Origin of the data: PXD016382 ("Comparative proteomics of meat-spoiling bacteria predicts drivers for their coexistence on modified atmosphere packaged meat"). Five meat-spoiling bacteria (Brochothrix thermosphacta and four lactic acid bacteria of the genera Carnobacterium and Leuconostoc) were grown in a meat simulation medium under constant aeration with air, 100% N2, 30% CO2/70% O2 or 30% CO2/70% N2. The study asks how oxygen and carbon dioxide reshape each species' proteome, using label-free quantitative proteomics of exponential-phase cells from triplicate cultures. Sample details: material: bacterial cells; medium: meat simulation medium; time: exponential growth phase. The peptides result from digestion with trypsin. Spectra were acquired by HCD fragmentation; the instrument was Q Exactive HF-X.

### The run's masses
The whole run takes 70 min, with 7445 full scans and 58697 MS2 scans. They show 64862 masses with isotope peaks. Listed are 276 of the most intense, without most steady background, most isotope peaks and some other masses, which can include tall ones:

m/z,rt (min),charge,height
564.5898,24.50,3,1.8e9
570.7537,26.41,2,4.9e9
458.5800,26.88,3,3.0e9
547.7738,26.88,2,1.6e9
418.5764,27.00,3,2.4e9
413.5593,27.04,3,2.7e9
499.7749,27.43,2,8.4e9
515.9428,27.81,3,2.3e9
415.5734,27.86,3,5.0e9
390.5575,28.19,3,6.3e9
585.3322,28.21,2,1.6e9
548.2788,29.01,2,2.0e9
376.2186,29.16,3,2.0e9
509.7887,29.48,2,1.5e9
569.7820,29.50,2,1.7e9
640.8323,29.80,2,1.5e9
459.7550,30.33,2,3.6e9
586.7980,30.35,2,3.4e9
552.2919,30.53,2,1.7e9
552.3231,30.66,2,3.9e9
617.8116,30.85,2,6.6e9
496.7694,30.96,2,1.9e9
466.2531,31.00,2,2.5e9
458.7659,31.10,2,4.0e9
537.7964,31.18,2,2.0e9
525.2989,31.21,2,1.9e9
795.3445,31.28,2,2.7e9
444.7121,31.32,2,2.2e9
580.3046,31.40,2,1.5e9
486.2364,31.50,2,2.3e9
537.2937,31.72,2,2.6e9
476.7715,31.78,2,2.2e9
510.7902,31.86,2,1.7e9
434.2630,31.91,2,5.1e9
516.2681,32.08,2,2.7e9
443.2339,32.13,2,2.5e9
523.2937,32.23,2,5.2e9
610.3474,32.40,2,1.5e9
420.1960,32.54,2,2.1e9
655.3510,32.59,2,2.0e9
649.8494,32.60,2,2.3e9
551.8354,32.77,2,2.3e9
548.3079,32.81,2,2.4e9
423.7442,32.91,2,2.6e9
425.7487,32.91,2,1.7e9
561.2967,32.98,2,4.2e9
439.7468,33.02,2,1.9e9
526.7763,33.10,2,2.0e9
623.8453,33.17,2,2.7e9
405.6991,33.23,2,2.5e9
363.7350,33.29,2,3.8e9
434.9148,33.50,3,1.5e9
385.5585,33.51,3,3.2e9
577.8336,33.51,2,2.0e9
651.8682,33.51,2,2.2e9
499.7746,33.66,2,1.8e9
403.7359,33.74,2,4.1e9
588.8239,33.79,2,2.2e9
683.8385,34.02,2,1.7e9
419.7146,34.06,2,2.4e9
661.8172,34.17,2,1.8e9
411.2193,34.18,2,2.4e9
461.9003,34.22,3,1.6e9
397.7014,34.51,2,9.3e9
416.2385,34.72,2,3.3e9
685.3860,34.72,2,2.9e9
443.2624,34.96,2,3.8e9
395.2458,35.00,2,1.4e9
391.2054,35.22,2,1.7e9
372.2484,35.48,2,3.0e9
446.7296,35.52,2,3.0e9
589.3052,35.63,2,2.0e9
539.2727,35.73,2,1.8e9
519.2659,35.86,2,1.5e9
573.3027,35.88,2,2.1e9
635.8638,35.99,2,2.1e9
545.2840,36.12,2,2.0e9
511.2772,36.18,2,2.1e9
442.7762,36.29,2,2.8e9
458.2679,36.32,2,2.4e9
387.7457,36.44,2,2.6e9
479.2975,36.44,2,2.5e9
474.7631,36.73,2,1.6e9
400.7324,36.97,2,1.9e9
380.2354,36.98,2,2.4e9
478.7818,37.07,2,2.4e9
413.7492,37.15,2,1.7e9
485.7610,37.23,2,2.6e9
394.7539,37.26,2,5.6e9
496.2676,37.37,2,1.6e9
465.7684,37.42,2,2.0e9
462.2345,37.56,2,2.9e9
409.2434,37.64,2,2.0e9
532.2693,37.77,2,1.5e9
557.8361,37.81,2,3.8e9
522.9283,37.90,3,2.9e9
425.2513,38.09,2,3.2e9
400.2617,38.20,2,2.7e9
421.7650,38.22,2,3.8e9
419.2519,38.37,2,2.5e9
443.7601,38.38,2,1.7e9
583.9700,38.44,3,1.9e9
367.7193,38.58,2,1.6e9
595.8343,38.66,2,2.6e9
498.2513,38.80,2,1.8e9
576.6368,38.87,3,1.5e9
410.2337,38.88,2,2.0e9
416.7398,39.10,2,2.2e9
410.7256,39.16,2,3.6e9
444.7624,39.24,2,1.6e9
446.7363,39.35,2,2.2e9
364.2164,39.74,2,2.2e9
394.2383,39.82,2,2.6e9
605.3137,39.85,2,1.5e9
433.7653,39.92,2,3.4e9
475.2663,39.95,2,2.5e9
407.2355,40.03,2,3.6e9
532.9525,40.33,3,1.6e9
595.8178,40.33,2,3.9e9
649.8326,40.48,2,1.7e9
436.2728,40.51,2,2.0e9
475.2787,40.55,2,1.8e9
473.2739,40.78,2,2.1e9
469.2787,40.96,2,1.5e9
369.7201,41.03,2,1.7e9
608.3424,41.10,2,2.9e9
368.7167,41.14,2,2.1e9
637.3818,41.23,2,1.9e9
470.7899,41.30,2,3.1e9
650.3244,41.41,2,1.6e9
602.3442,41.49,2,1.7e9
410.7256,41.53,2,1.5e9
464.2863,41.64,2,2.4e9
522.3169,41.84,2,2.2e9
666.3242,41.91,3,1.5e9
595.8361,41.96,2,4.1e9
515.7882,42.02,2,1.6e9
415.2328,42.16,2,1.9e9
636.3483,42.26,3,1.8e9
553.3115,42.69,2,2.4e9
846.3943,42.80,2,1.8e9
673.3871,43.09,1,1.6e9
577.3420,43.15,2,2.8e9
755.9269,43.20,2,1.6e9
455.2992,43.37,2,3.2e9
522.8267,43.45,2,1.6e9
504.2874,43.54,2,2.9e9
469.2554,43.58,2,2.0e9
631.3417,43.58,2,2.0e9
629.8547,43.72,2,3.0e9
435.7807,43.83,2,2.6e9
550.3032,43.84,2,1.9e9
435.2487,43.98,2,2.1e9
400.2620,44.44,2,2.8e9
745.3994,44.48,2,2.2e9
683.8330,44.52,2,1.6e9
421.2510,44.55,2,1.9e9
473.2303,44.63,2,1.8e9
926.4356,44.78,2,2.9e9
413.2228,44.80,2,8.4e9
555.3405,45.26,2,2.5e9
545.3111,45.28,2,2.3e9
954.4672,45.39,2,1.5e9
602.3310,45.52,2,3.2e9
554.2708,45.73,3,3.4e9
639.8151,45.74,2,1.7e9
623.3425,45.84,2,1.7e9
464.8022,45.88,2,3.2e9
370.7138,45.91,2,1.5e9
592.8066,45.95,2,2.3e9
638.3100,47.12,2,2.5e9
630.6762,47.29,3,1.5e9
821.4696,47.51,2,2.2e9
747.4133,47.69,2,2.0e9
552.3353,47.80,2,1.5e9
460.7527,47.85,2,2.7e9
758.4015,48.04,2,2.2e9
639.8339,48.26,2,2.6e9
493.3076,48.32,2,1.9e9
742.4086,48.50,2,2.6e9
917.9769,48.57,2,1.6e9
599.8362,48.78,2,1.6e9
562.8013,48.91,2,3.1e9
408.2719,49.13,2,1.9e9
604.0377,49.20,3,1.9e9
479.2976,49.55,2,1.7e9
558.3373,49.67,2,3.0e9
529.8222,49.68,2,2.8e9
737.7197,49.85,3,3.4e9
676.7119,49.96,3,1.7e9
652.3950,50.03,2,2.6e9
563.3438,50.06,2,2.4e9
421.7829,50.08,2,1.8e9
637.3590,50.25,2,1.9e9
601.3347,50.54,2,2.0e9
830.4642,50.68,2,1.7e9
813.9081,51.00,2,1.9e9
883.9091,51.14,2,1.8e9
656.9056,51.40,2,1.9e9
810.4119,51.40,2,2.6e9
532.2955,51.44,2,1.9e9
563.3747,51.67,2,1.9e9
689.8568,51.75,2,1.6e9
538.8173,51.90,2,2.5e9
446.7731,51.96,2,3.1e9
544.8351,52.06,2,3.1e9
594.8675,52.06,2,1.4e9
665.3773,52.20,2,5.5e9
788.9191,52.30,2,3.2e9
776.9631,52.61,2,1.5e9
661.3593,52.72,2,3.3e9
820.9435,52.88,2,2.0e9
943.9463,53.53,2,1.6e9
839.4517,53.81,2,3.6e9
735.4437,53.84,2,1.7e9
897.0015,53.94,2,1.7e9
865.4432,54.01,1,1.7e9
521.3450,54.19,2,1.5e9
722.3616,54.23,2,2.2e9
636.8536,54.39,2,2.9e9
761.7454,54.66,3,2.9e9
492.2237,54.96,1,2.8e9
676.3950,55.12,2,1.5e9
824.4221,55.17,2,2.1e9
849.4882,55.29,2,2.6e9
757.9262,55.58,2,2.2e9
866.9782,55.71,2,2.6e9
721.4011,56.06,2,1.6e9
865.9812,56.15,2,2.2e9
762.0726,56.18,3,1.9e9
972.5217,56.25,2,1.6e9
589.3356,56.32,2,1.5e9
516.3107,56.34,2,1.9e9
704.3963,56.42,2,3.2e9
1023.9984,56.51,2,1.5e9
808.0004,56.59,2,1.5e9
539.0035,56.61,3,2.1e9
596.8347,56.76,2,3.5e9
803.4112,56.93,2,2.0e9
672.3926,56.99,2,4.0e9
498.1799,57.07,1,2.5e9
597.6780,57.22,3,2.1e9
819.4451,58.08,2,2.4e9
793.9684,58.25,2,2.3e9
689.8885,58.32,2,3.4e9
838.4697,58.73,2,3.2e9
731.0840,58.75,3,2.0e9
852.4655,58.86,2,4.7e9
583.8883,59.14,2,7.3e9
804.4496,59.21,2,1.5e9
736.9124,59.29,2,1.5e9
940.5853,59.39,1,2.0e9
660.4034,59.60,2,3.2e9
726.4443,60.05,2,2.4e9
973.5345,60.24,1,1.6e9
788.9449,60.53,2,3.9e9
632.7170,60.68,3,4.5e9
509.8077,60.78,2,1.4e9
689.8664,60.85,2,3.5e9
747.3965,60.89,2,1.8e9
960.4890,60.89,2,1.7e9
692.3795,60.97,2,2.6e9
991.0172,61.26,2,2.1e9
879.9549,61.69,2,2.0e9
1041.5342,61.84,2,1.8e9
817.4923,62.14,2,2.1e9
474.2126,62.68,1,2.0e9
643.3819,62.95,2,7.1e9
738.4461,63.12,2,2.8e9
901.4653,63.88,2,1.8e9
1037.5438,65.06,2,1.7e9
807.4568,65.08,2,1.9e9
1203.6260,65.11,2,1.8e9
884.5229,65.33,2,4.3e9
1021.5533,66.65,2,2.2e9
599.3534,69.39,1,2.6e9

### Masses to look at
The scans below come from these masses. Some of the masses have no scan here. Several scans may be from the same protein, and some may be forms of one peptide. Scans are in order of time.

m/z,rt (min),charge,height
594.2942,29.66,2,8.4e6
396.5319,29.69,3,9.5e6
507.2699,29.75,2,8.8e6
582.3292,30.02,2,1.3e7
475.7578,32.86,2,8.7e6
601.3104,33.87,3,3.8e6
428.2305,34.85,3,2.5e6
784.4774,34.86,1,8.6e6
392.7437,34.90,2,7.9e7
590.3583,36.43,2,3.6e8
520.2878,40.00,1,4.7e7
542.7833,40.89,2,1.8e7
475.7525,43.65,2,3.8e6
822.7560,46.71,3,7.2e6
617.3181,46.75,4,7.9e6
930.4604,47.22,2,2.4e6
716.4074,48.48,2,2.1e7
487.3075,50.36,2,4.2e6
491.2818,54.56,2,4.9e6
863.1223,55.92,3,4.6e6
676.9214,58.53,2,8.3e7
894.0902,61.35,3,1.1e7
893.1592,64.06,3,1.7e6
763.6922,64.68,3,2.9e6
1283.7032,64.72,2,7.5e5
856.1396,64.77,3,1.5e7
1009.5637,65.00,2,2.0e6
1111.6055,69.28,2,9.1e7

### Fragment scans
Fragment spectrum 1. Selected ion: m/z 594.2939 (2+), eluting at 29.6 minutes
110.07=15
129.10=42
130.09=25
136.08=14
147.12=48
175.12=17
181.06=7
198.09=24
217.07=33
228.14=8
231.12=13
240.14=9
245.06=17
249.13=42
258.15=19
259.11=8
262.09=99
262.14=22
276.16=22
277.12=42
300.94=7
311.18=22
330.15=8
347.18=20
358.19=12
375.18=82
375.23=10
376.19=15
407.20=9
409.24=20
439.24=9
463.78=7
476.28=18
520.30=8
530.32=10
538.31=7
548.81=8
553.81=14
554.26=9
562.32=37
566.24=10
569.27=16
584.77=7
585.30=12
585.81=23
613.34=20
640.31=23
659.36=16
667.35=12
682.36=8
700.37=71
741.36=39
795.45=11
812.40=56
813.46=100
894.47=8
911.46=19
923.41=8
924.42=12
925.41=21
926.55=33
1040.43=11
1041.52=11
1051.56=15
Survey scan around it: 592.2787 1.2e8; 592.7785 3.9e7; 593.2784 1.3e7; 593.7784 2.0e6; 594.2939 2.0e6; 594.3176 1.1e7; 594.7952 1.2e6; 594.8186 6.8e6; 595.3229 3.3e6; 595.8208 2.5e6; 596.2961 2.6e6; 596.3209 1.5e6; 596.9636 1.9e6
Ion assignments:
175.12 → y1
409.24 → y3
569.27 → y4
640.31 → y5
741.36 → y6
812.40 → y7
911.46 → y8
277.12 → b2
1041.52 → y9-NH3
259.11 → b2-H2O
249.13 → a2
110.07 → immonium H
Best candidate: EFVATAC(+57.02)PHR
Reliability: confident, 99%
Another precursor seems to contribute: M(+15.99)NIISHTVEK, 2+, precursor 594.32. Ions: y1 147.12, b2 262.09, y2 276.16, b3 375.18, y3 375.23, y4 476.28, y5 613.34, y6 700.37, y7 813.46

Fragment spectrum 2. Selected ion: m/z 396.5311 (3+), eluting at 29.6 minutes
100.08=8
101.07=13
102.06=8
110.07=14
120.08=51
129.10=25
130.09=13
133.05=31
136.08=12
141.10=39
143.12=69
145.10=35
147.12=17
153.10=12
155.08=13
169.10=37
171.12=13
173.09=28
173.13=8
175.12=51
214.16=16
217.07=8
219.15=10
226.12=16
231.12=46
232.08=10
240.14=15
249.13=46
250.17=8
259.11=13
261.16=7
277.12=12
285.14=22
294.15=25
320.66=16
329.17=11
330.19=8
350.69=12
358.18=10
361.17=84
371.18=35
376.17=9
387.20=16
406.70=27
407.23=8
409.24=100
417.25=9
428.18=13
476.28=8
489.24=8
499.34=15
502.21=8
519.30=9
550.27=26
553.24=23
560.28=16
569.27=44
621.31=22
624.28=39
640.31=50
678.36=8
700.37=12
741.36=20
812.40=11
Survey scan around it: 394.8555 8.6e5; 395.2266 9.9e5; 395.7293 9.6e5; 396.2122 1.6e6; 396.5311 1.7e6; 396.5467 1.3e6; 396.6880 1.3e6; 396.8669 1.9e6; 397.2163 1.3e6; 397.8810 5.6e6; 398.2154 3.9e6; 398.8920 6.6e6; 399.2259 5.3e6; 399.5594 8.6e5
Same neutral mass as scan 1, in a different charge state and at about the same time. Shared peaks include that scan's b2, y1, y3, y4, y5, y6 and y7.
Ion assignments:
175.12 → y1
409.24 → y3
569.27 → y4
285.14 → y4 2+
640.31 → y5
320.66 → y5 2+
741.36 → y6
371.18 → y6 2+
812.40 → y7
406.70 → y7 2+
277.12 → b2
259.11 → b2-H2O
358.18 → b3-H2O
102.06 → a1
249.13 → a2
110.07 → immonium H
120.08 → immonium F
133.05 → immonium C(cam)
Best candidate: EFVATAC(+57.02)PHR
Reliability: confident, 99%

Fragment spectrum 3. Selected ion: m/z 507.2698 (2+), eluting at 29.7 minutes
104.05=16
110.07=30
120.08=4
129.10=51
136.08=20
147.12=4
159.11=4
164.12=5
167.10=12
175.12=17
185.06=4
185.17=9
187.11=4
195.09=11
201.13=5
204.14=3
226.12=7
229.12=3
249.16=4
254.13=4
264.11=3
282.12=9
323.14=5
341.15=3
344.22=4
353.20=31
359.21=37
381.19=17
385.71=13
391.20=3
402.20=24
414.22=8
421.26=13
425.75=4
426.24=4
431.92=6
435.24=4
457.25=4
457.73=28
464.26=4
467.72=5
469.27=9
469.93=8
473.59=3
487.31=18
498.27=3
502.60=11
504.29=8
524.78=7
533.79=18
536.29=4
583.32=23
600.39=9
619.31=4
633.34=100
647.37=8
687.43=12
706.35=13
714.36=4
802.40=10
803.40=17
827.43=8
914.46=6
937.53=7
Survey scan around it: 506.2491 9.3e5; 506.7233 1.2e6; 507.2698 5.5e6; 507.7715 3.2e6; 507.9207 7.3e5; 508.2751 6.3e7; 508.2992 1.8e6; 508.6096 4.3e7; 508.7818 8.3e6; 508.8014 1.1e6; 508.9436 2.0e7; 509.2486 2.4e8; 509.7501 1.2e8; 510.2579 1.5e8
Ion assignments:
175.12 → y1
421.26 → y3
536.29 → y4
633.34 → y5
385.71 → y6 2+
827.43 → y7
414.22 → y7 2+
914.46 → y8
457.73 → y8 2+
187.11 → b2
381.19 → b4
226.12 → b3-H2O
159.11 → a2
353.20 → a4
264.11 → internal-SGH-H2O
282.12 → internal-SGH
110.07 → immonium H
120.08 → immonium F
Best candidate: VSGHPDFVR
Reliability: confident, 99%

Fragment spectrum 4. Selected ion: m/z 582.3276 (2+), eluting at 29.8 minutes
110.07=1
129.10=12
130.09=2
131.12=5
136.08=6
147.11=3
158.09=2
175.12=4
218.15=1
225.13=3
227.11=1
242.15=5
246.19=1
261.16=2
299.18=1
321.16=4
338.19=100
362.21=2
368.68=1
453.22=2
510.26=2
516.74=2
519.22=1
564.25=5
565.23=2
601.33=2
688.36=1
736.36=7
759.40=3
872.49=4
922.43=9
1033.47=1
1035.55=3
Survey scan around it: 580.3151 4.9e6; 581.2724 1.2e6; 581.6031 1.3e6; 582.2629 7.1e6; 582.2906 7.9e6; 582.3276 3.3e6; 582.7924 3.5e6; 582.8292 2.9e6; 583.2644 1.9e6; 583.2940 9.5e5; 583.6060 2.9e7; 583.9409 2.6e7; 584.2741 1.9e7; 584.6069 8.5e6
Ion assignments:
147.11 → y1
246.19 → y2
601.33 → y5
688.36 → y6
759.40 → y7
872.49 → y8
1035.55 → y9
129.10 → y1-H2O
130.09 → y1-NH3
136.08 → immonium Y
Best candidate: KYIASPEEVK
Reliability: fairly confident, 90%

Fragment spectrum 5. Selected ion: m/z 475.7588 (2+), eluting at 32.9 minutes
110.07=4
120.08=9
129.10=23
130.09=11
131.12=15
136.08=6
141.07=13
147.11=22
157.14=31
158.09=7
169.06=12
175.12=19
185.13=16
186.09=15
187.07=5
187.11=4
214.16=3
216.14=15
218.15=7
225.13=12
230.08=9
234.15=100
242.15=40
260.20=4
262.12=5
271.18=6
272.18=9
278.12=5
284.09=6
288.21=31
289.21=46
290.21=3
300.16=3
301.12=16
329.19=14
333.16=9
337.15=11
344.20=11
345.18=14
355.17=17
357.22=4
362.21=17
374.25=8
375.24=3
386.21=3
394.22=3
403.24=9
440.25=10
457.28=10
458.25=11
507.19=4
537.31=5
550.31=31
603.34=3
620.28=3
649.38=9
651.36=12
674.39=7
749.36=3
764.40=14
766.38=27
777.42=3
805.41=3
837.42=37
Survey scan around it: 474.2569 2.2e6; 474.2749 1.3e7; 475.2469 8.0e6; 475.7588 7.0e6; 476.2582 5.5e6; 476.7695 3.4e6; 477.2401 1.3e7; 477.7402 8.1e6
Ion assignments:
147.11 → y1
260.20 → y2
374.25 → y3
537.31 → y4
651.36 → y5
766.38 → y6
837.42 → y7
185.13 → b2
300.16 → b3
129.10 → y1-H2O
130.09 → y1-NH3
357.22 → y3-NH3
749.36 → y6-NH3
157.14 → a2
301.12 → internal-ADN
507.19 → internal-DNYN
136.08 → immonium Y
Best candidate: IADNYNLK
Reliability: confident, 99%

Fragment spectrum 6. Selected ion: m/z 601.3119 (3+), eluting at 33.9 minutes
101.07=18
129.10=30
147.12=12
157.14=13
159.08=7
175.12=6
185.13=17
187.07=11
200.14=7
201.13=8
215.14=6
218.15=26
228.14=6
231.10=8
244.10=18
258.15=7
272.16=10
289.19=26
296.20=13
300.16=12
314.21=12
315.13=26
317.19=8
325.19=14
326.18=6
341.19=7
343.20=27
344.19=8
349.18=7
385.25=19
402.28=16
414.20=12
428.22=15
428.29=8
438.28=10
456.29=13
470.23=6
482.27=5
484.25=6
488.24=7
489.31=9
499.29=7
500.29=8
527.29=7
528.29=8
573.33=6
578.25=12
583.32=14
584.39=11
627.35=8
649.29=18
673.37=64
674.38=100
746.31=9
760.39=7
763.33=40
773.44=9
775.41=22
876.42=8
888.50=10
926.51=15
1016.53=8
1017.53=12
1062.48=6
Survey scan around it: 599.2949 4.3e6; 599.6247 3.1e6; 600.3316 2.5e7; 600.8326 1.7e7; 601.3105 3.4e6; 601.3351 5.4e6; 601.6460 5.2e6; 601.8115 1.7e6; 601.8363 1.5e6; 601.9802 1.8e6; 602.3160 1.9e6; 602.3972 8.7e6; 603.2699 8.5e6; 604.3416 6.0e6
Ion assignments:
147.12 → y1
349.18 → y3
578.25 → y5
649.29 → y6
763.33 → y7
876.42 → y8
1062.48 → y10
499.29 → b4
627.35 → b5
926.51 → b8
129.10 → y1-H2O
746.31 → y7-NH3
101.07 → immonium Q
Best candidate: LKQEQIDALNANDSDK
Reliability: confident, 99%
Another precursor seems to contribute: IADQVPSVSQR, 2+, precursor 600.33. Ions: y1 175.12, b2 185.13, b3 300.16, b4 428.22, b5 527.29, y6 673.37

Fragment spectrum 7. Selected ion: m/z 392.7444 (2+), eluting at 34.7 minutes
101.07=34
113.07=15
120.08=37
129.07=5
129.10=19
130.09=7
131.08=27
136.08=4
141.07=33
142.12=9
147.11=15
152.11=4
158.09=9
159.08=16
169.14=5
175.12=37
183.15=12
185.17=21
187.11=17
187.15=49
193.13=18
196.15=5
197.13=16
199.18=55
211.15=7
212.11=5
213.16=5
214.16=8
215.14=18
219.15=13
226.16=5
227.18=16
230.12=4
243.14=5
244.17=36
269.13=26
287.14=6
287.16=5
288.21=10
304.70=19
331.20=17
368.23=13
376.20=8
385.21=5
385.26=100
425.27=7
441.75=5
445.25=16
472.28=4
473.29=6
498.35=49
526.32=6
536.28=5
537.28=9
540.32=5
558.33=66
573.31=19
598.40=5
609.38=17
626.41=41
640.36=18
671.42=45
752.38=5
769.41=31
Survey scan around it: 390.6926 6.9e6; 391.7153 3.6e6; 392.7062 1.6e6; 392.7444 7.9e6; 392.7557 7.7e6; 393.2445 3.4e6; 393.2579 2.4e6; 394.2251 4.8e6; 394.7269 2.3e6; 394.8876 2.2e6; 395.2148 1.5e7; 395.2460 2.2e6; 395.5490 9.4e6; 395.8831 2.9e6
Ion assignments:
175.12 → y1
288.21 → y2
385.26 → y3
498.35 → y4
626.41 → y5
159.08 → b2
287.14 → b3
158.09 → y1-NH3
368.23 → y3-NH3
609.38 → y5-NH3
141.07 → b2-H2O
269.13 → b3-H2O
131.08 → a2
101.07 → immonium Q
Best candidate: GTQLPIR
Reliability: confident, 99%

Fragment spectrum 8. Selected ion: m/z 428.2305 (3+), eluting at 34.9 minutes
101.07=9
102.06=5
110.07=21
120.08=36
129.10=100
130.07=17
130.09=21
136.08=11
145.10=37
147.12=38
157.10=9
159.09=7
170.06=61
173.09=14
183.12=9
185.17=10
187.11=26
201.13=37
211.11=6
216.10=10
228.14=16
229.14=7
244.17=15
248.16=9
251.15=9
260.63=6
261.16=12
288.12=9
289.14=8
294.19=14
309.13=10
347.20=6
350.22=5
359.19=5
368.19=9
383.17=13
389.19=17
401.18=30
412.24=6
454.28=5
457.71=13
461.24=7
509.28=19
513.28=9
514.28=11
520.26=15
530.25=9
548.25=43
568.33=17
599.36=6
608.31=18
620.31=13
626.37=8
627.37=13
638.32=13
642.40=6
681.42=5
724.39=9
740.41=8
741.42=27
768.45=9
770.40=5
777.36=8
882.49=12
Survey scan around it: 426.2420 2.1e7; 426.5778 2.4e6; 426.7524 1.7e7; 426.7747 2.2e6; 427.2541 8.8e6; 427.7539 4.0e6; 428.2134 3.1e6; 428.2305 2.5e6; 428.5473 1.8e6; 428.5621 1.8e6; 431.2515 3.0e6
Ion assignments:
147.12 → y1
261.16 → y2
777.36 → y6
389.19 → y6 2+
457.71 → y7 2+
157.10 → b2
130.09 → y1-NH3
129.10 → a2
350.22 → internal-VLH
110.07 → immonium H
159.09 → immonium W
Best candidate: GVVLHNTWDNK
Reliability: confident, 98%

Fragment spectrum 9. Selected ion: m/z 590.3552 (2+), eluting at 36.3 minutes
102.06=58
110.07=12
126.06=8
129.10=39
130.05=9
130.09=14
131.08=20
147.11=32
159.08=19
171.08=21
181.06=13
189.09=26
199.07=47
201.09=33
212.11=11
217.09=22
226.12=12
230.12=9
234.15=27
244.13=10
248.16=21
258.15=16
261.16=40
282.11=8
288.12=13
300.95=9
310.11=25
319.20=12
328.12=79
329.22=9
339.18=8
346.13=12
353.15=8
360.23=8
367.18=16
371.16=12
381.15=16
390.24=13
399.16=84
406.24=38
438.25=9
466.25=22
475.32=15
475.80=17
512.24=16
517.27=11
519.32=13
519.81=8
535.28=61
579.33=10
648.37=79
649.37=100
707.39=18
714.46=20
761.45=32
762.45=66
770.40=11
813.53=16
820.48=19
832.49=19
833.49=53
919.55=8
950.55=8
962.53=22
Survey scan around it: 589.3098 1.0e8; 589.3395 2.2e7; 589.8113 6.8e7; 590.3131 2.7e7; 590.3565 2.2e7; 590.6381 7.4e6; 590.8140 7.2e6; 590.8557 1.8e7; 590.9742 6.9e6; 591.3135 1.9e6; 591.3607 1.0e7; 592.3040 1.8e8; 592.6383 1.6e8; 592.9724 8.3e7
Ion assignments:
147.11 → y1
261.16 → y2
360.23 → y3
714.46 → y6
813.53 → y7
475.80 → y8 2+
519.32 → y9 2+
230.12 → b3
367.18 → b4
466.25 → b5
579.33 → b6
707.39 → b7
820.48 → b8
919.55 → b9
129.10 → y1-H2O
130.09 → y1-NH3
244.13 → y2-NH3
212.11 → b3-H2O
339.18 → a4
438.25 → a5
110.07 → immonium H
Best candidate: AASHVLQLVNK
Reliability: confident, 99%

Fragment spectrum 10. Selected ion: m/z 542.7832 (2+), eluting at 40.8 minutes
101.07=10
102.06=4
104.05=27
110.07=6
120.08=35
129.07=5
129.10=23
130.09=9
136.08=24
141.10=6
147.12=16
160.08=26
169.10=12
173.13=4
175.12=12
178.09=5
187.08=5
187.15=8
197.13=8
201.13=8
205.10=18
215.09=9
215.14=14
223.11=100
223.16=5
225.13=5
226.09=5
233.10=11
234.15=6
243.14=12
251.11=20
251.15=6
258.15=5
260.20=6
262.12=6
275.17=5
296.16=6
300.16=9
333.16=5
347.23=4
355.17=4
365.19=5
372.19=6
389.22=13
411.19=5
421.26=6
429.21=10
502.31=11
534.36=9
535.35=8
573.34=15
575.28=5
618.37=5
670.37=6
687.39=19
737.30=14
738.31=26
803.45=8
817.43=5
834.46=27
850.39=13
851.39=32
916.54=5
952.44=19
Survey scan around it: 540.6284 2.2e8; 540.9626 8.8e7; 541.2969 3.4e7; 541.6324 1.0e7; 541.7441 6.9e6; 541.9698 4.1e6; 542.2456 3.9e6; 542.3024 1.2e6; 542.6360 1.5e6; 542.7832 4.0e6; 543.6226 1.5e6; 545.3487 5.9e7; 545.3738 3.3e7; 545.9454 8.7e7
Ion assignments:
147.12 → y1
275.17 → y2
389.22 → y3
502.31 → y4
573.34 → y5
687.39 → y6
834.46 → y7
251.11 → b2
129.10 → y1-H2O
130.09 → y1-NH3
258.15 → y2-NH3
372.19 → y3-NH3
670.37 → y6-NH3
817.43 → y7-NH3
233.10 → b2-H2O
223.11 → a2
262.12 → internal-FN
333.16 → internal-FNA
101.07 → immonium Q
120.08 → immonium F
136.08 → immonium Y
Best candidate: SYFNALNQK
Reliability: confident, 99%

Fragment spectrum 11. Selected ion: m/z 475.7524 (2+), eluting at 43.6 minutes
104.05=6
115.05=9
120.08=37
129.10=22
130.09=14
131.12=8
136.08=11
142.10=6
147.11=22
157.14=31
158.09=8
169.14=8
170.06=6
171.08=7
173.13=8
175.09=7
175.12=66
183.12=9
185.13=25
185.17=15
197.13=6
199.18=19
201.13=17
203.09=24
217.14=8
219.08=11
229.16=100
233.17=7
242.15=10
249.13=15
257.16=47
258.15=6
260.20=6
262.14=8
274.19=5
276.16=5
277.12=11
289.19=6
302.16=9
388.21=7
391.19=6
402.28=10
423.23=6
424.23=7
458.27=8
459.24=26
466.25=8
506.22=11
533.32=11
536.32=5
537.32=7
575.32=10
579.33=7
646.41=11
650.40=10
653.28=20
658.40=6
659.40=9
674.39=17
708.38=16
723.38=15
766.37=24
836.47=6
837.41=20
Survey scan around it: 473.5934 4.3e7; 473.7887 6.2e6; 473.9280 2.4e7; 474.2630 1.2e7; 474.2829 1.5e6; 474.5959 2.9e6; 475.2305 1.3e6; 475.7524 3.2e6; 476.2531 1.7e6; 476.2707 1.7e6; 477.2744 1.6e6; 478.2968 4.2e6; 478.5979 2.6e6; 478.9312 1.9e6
Ion assignments:
147.11 → y1
262.14 → y2
391.19 → y3
506.22 → y4
653.28 → y5
766.37 → y6
837.41 → y7
185.13 → b2
129.10 → y1-H2O
130.09 → y1-NH3
157.14 → a2
120.08 → immonium F
Best candidate: IAIFDEDK
Reliability: confident, 99%

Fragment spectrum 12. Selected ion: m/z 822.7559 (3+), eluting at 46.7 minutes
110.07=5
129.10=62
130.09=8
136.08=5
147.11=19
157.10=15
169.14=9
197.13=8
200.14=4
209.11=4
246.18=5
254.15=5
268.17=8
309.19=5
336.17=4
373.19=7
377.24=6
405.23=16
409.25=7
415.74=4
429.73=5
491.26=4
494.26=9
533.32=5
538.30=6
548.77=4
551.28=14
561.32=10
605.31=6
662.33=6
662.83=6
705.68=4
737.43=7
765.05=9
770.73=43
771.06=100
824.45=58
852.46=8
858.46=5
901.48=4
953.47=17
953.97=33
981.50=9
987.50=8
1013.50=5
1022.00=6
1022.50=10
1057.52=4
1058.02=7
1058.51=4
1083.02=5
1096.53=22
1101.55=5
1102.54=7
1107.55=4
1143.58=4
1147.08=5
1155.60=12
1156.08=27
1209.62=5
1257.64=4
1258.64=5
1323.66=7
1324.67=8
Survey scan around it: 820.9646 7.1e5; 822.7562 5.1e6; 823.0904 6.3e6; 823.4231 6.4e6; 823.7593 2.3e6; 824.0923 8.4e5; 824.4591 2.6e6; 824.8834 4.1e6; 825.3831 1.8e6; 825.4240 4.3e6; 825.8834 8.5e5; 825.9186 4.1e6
Ion assignments:
147.11 → y1
246.18 → y2
409.25 → y3
538.30 → y4
737.43 → y6
852.46 → y7
981.50 → y8
491.26 → y8 2+
1096.53 → y9
548.77 → y9 2+
1209.62 → y10
605.31 → y10 2+
1323.66 → y11
662.33 → y11 2+
953.47 → y16 2+
1022.00 → y17 2+
1057.52 → y18 2+
770.73 → y20 3+
157.10 → b2
254.15 → b3
561.32 → b6
1257.64 → b12
130.09 → y1-NH3
129.10 → a2
533.32 → a6
268.17 → internal-PVA
405.23 → internal-PVAH
110.07 → immonium H
136.08 → immonium Y
662.83 → y11 2+ M+1
771.06 → y20 3+ M+1
953.97 → y16 2+ M+1
1022.50 → y17 2+ M+1
1058.02 → y18 2+ M+1
1258.64 → b12 M+1
1324.67 → y11 M+1
Best candidate: GVPVAHPENLENLDEDAKEYVK
Reliability: confident, 99%

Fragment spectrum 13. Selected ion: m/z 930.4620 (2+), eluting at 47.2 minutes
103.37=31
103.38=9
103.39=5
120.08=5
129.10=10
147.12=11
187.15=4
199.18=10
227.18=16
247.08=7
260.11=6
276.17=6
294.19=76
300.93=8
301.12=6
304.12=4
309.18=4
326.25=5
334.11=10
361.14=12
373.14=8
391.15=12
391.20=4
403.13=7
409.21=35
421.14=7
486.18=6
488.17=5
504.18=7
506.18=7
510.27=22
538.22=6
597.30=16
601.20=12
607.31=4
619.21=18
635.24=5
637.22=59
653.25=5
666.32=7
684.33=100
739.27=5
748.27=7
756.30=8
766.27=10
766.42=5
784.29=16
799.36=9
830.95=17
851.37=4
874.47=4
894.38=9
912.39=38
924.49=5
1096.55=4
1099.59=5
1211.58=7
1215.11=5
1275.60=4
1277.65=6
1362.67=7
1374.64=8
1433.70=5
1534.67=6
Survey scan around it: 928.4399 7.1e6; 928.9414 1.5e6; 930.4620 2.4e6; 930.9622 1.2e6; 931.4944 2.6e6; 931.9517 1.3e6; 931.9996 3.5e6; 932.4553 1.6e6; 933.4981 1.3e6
Ion assignments:
147.12 → y1
766.42 → y7
924.49 → y9
1096.55 → y11
1211.58 → y12
1374.64 → y13
1534.67 → y14
227.18 → b2
326.25 → b3
129.10 → y1-H2O
199.18 → a2
Best candidate: LIVC(+57.02)YDGDSAGLNATYK
Reliability: fairly confident, 90%

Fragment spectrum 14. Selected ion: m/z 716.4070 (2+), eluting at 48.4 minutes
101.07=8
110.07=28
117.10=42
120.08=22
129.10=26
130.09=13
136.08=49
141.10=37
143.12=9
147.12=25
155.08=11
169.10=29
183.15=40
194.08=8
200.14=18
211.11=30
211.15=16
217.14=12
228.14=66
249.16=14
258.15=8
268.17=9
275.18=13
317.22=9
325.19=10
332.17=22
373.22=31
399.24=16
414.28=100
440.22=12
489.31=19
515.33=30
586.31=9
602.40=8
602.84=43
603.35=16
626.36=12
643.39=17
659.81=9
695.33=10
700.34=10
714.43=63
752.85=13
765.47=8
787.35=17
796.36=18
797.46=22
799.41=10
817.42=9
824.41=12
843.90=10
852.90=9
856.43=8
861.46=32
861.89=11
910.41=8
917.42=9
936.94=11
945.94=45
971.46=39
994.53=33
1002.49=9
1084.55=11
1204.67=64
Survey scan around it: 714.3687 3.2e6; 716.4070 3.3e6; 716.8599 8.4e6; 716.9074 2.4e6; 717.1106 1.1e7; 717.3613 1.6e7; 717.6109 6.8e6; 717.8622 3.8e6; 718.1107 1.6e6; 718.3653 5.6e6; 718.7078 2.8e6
Ion assignments:
147.12 → y1
275.18 → y2
489.31 → y4
602.40 → y5
994.53 → y8
1204.67 → y10
602.84 → y10 2+
228.14 → b2
325.19 → b3
129.10 → y1-H2O
130.09 → y1-NH3
258.15 → y2-NH3
211.11 → b2-NH3
200.14 → a2
440.22 → internal-PIND
101.07 → immonium Q
136.08 → immonium Y
Best candidate: VQPINDYITLQK
Reliability: confident, 99%
Another precursor seems to contribute: APFGGGVHTPEMHADSLEGLM(+15.99)AQTPGLK, 4+, precursor 716.86. Ions: b2 169.10, y3 317.22, y4 414.28, y6 643.39, y7 714.43, b9 824.41, y8 861.46

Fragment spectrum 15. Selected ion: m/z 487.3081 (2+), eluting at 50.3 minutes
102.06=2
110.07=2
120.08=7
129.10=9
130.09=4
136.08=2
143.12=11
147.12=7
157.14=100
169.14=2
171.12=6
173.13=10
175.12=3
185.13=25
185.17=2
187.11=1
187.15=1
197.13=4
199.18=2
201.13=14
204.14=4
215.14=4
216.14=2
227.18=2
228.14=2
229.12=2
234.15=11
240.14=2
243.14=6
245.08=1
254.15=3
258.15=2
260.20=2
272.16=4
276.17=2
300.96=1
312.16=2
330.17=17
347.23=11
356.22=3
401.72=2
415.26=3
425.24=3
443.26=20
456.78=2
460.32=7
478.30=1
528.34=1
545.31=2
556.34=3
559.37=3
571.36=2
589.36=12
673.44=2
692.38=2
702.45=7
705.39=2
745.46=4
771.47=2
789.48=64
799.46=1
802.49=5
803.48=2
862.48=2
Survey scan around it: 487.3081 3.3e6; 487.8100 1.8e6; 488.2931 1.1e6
Ion assignments:
147.12 → y1
234.15 → y2
347.23 → y3
460.32 → y4
589.36 → y5
702.45 → y6
789.48 → y7
185.13 → b2
272.16 → b3
129.10 → y1-H2O
130.09 → y1-NH3
216.14 → y2-H2O
571.36 → y5-H2O
771.47 → y7-H2O
254.15 → b3-H2O
157.14 → a2
478.30 → precursor-H2O 2+
173.13 → internal-IS-CO
199.18 → internal-II-CO
201.13 → internal-IS
215.14 → internal-LE-CO
227.18 → internal-II
243.14 → internal-LE
312.16 → internal-SLE-H2O
330.17 → internal-SLE
356.22 → internal-LEI
443.26 → internal-ISLE
102.06 → immonium E
Best candidate: AISLEIISK
Reliability: confident, 99%

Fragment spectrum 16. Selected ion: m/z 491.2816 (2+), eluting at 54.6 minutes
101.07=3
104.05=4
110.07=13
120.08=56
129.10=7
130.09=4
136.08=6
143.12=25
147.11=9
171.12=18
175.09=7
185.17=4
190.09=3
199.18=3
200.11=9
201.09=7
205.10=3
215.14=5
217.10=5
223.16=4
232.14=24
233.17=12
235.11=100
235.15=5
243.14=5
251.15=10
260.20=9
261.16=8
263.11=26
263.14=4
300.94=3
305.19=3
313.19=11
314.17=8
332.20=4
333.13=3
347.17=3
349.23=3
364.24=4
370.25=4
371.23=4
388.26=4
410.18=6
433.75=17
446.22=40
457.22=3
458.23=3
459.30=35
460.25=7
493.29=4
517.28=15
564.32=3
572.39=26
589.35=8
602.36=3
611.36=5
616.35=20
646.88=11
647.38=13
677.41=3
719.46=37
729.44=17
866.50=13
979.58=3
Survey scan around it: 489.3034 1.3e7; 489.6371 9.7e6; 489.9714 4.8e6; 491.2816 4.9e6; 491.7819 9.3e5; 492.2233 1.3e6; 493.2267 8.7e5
Ion assignments:
147.11 → y1
260.20 → y2
388.26 → y3
459.30 → y4
572.39 → y5
719.46 → y6
263.11 → b2
410.18 → b3
129.10 → y1-H2O
130.09 → y1-NH3
370.25 → y3-H2O
371.23 → y3-NH3
235.11 → a2
200.11 → internal-AQ
233.17 → internal-FI-CO
261.16 → internal-FI
313.19 → internal-IAQ
332.20 → internal-FIA
101.07 → immonium Q
120.08 → immonium F
Best candidate: DFFIAQIK
Reliability: confident, 99%

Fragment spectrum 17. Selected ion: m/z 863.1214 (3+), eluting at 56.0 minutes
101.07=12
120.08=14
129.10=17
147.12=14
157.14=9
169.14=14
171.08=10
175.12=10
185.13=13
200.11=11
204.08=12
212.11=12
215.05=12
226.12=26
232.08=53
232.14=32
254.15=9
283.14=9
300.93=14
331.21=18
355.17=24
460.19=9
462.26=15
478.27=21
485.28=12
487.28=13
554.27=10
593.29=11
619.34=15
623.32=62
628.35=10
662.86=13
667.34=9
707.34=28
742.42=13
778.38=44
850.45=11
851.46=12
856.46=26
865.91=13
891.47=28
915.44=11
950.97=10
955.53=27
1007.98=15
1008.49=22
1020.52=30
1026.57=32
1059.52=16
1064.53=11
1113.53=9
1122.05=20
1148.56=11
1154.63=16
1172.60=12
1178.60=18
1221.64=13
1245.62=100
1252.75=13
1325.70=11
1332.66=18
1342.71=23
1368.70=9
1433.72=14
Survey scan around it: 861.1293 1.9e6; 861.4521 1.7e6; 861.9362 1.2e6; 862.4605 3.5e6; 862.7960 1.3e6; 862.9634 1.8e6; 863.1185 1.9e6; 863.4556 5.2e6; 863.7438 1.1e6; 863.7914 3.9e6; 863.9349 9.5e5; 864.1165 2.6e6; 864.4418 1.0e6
Ion assignments:
175.12 → y1
232.14 → y2
331.21 → y3
462.26 → y4
593.29 → y5
707.34 → y6
778.38 → y7
891.47 → y8
1020.52 → y9
1148.56 → y10
1245.62 → y11
623.32 → y11 2+
1332.66 → y12
1433.72 → y13
485.28 → b5
742.42 → b8
856.46 → b9
955.53 → b10
478.27 → b10 2+
1026.57 → b11
1154.63 → b12
628.35 → b13 2+
1342.71 → b14
1178.60 → b23 2+
355.17 → b4-NH3
619.34 → b13-H2O 2+
662.86 → b14-H2O 2+
157.14 → internal-LA-CO
185.13 → internal-LA
200.11 → internal-AQ
226.12 → internal-PQ
101.07 → immonium Q
Best candidate: KGEGIGTVNVAQTSPQELANMMVGR
Reliability: fairly confident, 90%

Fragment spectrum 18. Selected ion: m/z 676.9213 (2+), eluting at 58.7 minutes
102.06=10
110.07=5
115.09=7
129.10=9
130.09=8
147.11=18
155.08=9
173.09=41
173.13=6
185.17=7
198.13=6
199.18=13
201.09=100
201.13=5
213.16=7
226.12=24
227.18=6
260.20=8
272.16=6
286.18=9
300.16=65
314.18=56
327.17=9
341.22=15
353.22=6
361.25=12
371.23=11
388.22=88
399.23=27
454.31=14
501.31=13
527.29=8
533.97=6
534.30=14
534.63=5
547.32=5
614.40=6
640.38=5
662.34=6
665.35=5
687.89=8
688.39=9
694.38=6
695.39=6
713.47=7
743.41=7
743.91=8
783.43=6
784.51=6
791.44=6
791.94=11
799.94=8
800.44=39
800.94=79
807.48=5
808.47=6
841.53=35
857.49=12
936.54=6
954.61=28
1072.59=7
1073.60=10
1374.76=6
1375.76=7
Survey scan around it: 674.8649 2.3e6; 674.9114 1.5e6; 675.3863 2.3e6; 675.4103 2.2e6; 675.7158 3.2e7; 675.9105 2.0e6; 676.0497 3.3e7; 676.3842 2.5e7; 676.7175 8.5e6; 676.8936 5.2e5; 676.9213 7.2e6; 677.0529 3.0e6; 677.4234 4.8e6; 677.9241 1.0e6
Ion assignments:
147.11 → y1
388.22 → y4
501.31 → y5
614.40 → y6
713.47 → y7
784.51 → y8
841.53 → y9
954.61 → y10
300.16 → b3
399.23 → b4
640.38 → b7
129.10 → y1-H2O
130.09 → y1-NH3
272.16 → a3
371.23 → a4
341.22 → internal-VIGA
Best candidate: ADLVIGAVLIPGSK
Reliability: confident, 99%
Another precursor seems to contribute: AEILPQTSLHQLFADTLK, 3+, precursor 675.72. Ions: b2 201.09, y2 260.20, b3 314.18, y3 361.25, y5 547.32, y7 807.48, y9 1072.59

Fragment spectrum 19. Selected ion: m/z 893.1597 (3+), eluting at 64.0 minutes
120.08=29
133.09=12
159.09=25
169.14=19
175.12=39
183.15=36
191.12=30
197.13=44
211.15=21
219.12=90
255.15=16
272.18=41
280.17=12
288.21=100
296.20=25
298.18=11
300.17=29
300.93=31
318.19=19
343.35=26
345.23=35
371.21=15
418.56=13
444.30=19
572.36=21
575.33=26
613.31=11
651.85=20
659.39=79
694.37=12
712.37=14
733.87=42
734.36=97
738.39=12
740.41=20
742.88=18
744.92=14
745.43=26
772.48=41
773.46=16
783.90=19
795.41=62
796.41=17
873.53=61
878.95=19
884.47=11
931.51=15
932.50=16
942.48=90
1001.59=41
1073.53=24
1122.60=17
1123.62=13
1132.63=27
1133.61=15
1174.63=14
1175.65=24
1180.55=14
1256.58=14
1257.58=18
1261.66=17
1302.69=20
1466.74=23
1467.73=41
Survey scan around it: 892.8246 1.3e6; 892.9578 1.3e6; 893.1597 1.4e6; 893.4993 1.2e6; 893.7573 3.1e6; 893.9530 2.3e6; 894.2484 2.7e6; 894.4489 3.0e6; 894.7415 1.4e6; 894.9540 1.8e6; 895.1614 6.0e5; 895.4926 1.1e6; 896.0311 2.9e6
Ion assignments:
175.12 → y1
288.21 → y2
345.23 → y3
444.30 → y4
572.36 → y5
659.39 → y6
772.48 → y7
873.53 → y8
1001.59 → y9
1132.63 → y10
1261.66 → y11
300.17 → b2
371.21 → b3
1174.63 → b10
1302.69 → b11
651.85 → b11 2+
272.18 → a2
159.09 → immonium W
Best candidate: WIAPIHIVEDQLEMQTLSQVGLR at M+1
Reliability: confident, 99%

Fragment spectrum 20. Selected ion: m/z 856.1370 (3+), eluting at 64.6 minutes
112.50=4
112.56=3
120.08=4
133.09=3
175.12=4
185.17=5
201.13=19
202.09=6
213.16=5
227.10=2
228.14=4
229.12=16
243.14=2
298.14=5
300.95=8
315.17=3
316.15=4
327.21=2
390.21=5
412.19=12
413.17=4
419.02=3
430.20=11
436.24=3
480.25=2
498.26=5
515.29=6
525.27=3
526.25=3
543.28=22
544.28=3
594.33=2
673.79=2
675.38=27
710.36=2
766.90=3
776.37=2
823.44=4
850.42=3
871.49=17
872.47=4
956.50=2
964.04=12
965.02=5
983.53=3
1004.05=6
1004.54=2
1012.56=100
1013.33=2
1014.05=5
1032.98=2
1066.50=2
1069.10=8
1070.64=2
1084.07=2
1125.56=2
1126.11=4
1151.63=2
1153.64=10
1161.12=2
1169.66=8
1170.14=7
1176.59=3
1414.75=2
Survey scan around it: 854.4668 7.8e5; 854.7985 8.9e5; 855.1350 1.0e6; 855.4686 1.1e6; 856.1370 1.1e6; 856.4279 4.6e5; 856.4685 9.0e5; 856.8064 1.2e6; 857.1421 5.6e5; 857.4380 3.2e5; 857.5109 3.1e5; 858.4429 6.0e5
Ion assignments:
175.12 → y1
390.21 → y3
871.49 → y7
436.24 → y7 2+
710.36 → y12 2+
766.90 → y13 2+
823.44 → y14 2+
964.04 → y17 2+
1012.56 → y18 2+
1069.10 → y19 2+
1126.11 → y20 2+
1169.66 → y21 2+
229.12 → b2
316.15 → b3
430.20 → b4
543.28 → b5
1004.05 → y18-NH3 2+
1161.12 → y21-NH3 2+
298.14 → b3-H2O
412.19 → b4-H2O
413.17 → b4-NH3
525.27 → b5-H2O
526.25 → b5-NH3
201.13 → a2
515.29 → a5
202.09 → internal-SN
228.14 → internal-NL
315.17 → internal-LSN
120.08 → immonium F
Best candidate: DLSNLPPALIISAQFDPLRDQSR
Reliability: confident, 99%

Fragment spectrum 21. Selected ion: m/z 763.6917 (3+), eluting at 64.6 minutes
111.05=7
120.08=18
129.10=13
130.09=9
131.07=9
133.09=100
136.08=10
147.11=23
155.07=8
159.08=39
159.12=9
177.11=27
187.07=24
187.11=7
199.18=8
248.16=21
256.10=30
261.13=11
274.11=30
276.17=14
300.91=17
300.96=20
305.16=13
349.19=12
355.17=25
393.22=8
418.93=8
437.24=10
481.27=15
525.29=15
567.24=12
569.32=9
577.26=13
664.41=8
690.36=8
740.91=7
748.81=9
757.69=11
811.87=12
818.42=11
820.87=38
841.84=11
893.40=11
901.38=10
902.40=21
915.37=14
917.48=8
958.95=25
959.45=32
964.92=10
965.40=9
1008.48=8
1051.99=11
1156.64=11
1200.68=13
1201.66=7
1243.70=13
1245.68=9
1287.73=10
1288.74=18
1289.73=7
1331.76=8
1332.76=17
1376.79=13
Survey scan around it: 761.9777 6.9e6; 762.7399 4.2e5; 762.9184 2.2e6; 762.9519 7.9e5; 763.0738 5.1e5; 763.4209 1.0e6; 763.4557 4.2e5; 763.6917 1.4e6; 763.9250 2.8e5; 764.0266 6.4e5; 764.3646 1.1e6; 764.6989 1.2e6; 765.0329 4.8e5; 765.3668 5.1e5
Ion assignments:
147.11 → y1
248.16 → y2
664.41 → y6
820.87 → y14 2+
902.40 → y15 2+
958.95 → y16 2+
1008.48 → y17 2+
1051.99 → y18 2+
187.07 → b2
274.11 → b3
129.10 → y1-H2O
130.09 → y1-NH3
811.87 → y14-H2O 2+
893.40 → y15-H2O 2+
256.10 → b3-H2O
355.17 → b4-H2O
159.08 → a2
757.69 → precursor-H2O 3+
120.08 → immonium F
136.08 → immonium Y
959.45 → y16 2+ M+1
Best candidate: DASVLYPSFDTFDEGFVLTK + a calcium ion in place of two protons (+37.947 Da) (site open)
Reliability: tentative, 40%

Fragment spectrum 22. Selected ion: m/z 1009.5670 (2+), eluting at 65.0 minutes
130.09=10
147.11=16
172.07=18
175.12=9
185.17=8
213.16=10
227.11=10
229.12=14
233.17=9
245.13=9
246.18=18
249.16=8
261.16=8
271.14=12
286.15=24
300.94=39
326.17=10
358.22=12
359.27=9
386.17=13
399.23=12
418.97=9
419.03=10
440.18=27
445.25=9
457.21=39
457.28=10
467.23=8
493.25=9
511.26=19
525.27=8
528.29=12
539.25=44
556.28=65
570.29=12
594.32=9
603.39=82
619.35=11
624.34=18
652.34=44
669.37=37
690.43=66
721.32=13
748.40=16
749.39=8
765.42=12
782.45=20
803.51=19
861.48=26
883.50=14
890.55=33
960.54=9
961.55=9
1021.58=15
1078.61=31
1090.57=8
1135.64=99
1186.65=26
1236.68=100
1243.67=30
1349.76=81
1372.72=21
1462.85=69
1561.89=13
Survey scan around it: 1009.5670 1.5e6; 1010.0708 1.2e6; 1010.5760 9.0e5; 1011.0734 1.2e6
Ion assignments:
147.11 → y1
246.18 → y2
359.27 → y3
603.39 → y5
690.43 → y6
803.51 → y7
890.55 → y8
1021.58 → y9
1078.61 → y10
1135.64 → y11
1236.68 → y12
1349.76 → y13
1462.85 → y14
172.07 → b2
271.14 → b3
386.17 → b4
457.21 → b5
556.28 → b6
669.37 → b7
782.45 → b8
883.50 → b9
130.09 → y1-NH3
440.18 → b5-NH3
539.25 → b6-NH3
652.34 → b7-NH3
765.42 → b8-NH3
185.17 → internal-VI-CO
213.16 → internal-VI
233.17 → internal-FL-CO
245.13 → internal-PF
261.16 → internal-FL
286.15 → internal-VDA
358.22 → internal-PFL
399.23 → internal-DAVI
Best candidate: GNVDAVILTGGMSISPFLVK
Reliability: confident, 99%

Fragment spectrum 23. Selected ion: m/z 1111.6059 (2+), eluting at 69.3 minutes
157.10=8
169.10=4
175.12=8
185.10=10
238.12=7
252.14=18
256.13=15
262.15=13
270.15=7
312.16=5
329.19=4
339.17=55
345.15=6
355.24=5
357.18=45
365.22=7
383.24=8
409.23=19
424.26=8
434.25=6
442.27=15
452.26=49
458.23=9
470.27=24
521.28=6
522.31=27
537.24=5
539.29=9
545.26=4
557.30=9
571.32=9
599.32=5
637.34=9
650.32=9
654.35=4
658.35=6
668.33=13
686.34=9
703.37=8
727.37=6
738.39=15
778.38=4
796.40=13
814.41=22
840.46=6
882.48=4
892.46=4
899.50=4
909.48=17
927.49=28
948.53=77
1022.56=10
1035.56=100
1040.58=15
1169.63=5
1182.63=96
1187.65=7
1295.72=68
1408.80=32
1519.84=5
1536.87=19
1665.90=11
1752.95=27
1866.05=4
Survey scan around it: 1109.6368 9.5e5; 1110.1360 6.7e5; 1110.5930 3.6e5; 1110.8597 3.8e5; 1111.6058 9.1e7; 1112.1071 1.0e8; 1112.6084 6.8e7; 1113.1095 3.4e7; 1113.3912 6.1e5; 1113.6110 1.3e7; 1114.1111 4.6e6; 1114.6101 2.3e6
Ion assignments:
175.12 → y1
262.15 → y2
409.23 → y3
522.31 → y4
637.34 → y5
738.39 → y6
948.53 → y8
1035.56 → y9
1182.63 → y10
1295.72 → y11
1408.80 → y12
1536.87 → y13
1665.90 → y14
1752.95 → y15
185.10 → b2
256.13 → b3
357.18 → b4
470.27 → b5
557.30 → b6
686.34 → b7
814.41 → b8
927.49 → b9
1040.58 → b10
1187.65 → b11
1519.84 → y13-NH3
238.12 → b3-H2O
339.17 → b4-H2O
452.26 → b5-H2O
539.29 → b6-H2O
668.33 → b7-H2O
796.40 → b8-H2O
909.48 → b9-H2O
1022.56 → b10-H2O
1169.63 → b11-H2O
157.10 → a2
329.19 → a4
442.27 → a5
658.35 → a7
899.50 → a9
169.10 → internal-PA
252.14 → internal-PAT-H2O
270.15 → internal-PAT
345.15 → internal-SEQ
355.24 → internal-QLL
383.24 → internal-PATI
458.23 → internal-ISEQ
Best candidate: SPATISEQLLFSPITDIFSR
Reliability: confident, 99%

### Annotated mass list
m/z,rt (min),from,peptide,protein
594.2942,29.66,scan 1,EFVATAC(+57.02)PHR,a variant or close relative of N-acetylmuramoyl-L-alanine amidase (A0A1D2L711)
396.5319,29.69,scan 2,EFVATAC(+57.02)PHR,a variant or close relative of N-acetylmuramoyl-L-alanine amidase (A0A1D2L711)
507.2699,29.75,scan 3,VSGHPDFVR,buk
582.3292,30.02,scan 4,KYIASPEEVK,buk
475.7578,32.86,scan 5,IADNYNLK,Alpha/beta hydrolase (A0A1D2K034)
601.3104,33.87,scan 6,LKQEQIDALNANDSDK,dnaG
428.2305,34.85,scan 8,GVVLHNTWDNK,N-acetylmuramoyl-L-alanine amidase (A0A1D2L711)
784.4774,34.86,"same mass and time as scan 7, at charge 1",GTQLPIR,Alpha/beta hydrolase (A0A1D2K034)
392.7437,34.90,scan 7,GTQLPIR,Alpha/beta hydrolase (A0A1D2K034)
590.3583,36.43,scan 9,AASHVLQLVNK,Alpha/beta hydrolase (A0A1D2K034)
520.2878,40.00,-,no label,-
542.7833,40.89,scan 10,SYFNALNQK,buk
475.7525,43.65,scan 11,IAIFDEDK,buk
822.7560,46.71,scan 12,GVPVAHPENLENLDEDAKEYVK,Alpha/beta hydrolase (A0A1D2K034)
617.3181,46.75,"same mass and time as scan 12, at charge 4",GVPVAHPENLENLDEDAKEYVK,Alpha/beta hydrolase (A0A1D2K034)
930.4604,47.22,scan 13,LIVC(+57.02)YDGDSAGLNATYK,dnaG
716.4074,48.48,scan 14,VQPINDYITLQK,buk
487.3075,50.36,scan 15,AISLEIISK,dnaG
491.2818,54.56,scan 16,DFFIAQIK,N-acetylmuramoyl-L-alanine amidase (A0A1D2L711)
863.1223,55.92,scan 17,KGEGIGTVNVAQTSPQELANMMVGR,nupO
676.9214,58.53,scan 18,ADLVIGAVLIPGSK,ald
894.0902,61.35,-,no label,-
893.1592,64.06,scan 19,WIAPIHIVEDQLEMQTLSQVGLR at M+1,buk
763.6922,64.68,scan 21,"DASVLYPSFDTFDEGFVLTK and a calcium ion in place of two protons (+37.947 Da), position not fixed by the fragments (only a guess)","Alpha/beta hydrolase (A0A1D2K034), if the peptide is right"
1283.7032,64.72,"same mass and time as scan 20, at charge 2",DLSNLPPALIISAQFDPLRDQSR,Alpha/beta hydrolase (A0A1D2K034)
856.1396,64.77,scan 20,DLSNLPPALIISAQFDPLRDQSR,Alpha/beta hydrolase (A0A1D2K034)
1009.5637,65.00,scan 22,GNVDAVILTGGMSISPFLVK,buk
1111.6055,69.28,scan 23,SPATISEQLLFSPITDIFSR,Alpha/beta hydrolase (A0A1D2K034)

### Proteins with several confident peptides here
- Scans 1, 2, 8 and 16: 3 peptides of N-acetylmuramoyl-L-alanine amidase (CNY62_01425, A0A1D2L711) or of its close relatives.
- Scans 3, 4, 10, 11, 14, 19 and 22: 7 peptides of Probable butyrate kinase (buk, A0A2X0QIZ3). These scans cover residues 26-33, 45-56, 152-160, 162-170, 237-246, 304-323 and 331-353 of its 373 residues.
- Scans 5, 7, 9, 12, 20 and 23: 6 peptides of Alpha/beta hydrolase (BTBSAS_10145, A0A1D2K034). These scans cover residues 32-53, 96-102, 211-230, 261-268, 280-302 and 334-344 of its 347 residues. Scan 21 may belong here too.
- Scans 6, 13 and 15: 3 peptides of DNA primase (dnaG, A0A2X0PY11). These scans cover residues 313-329, 572-587 and 590-598 of its 605 residues.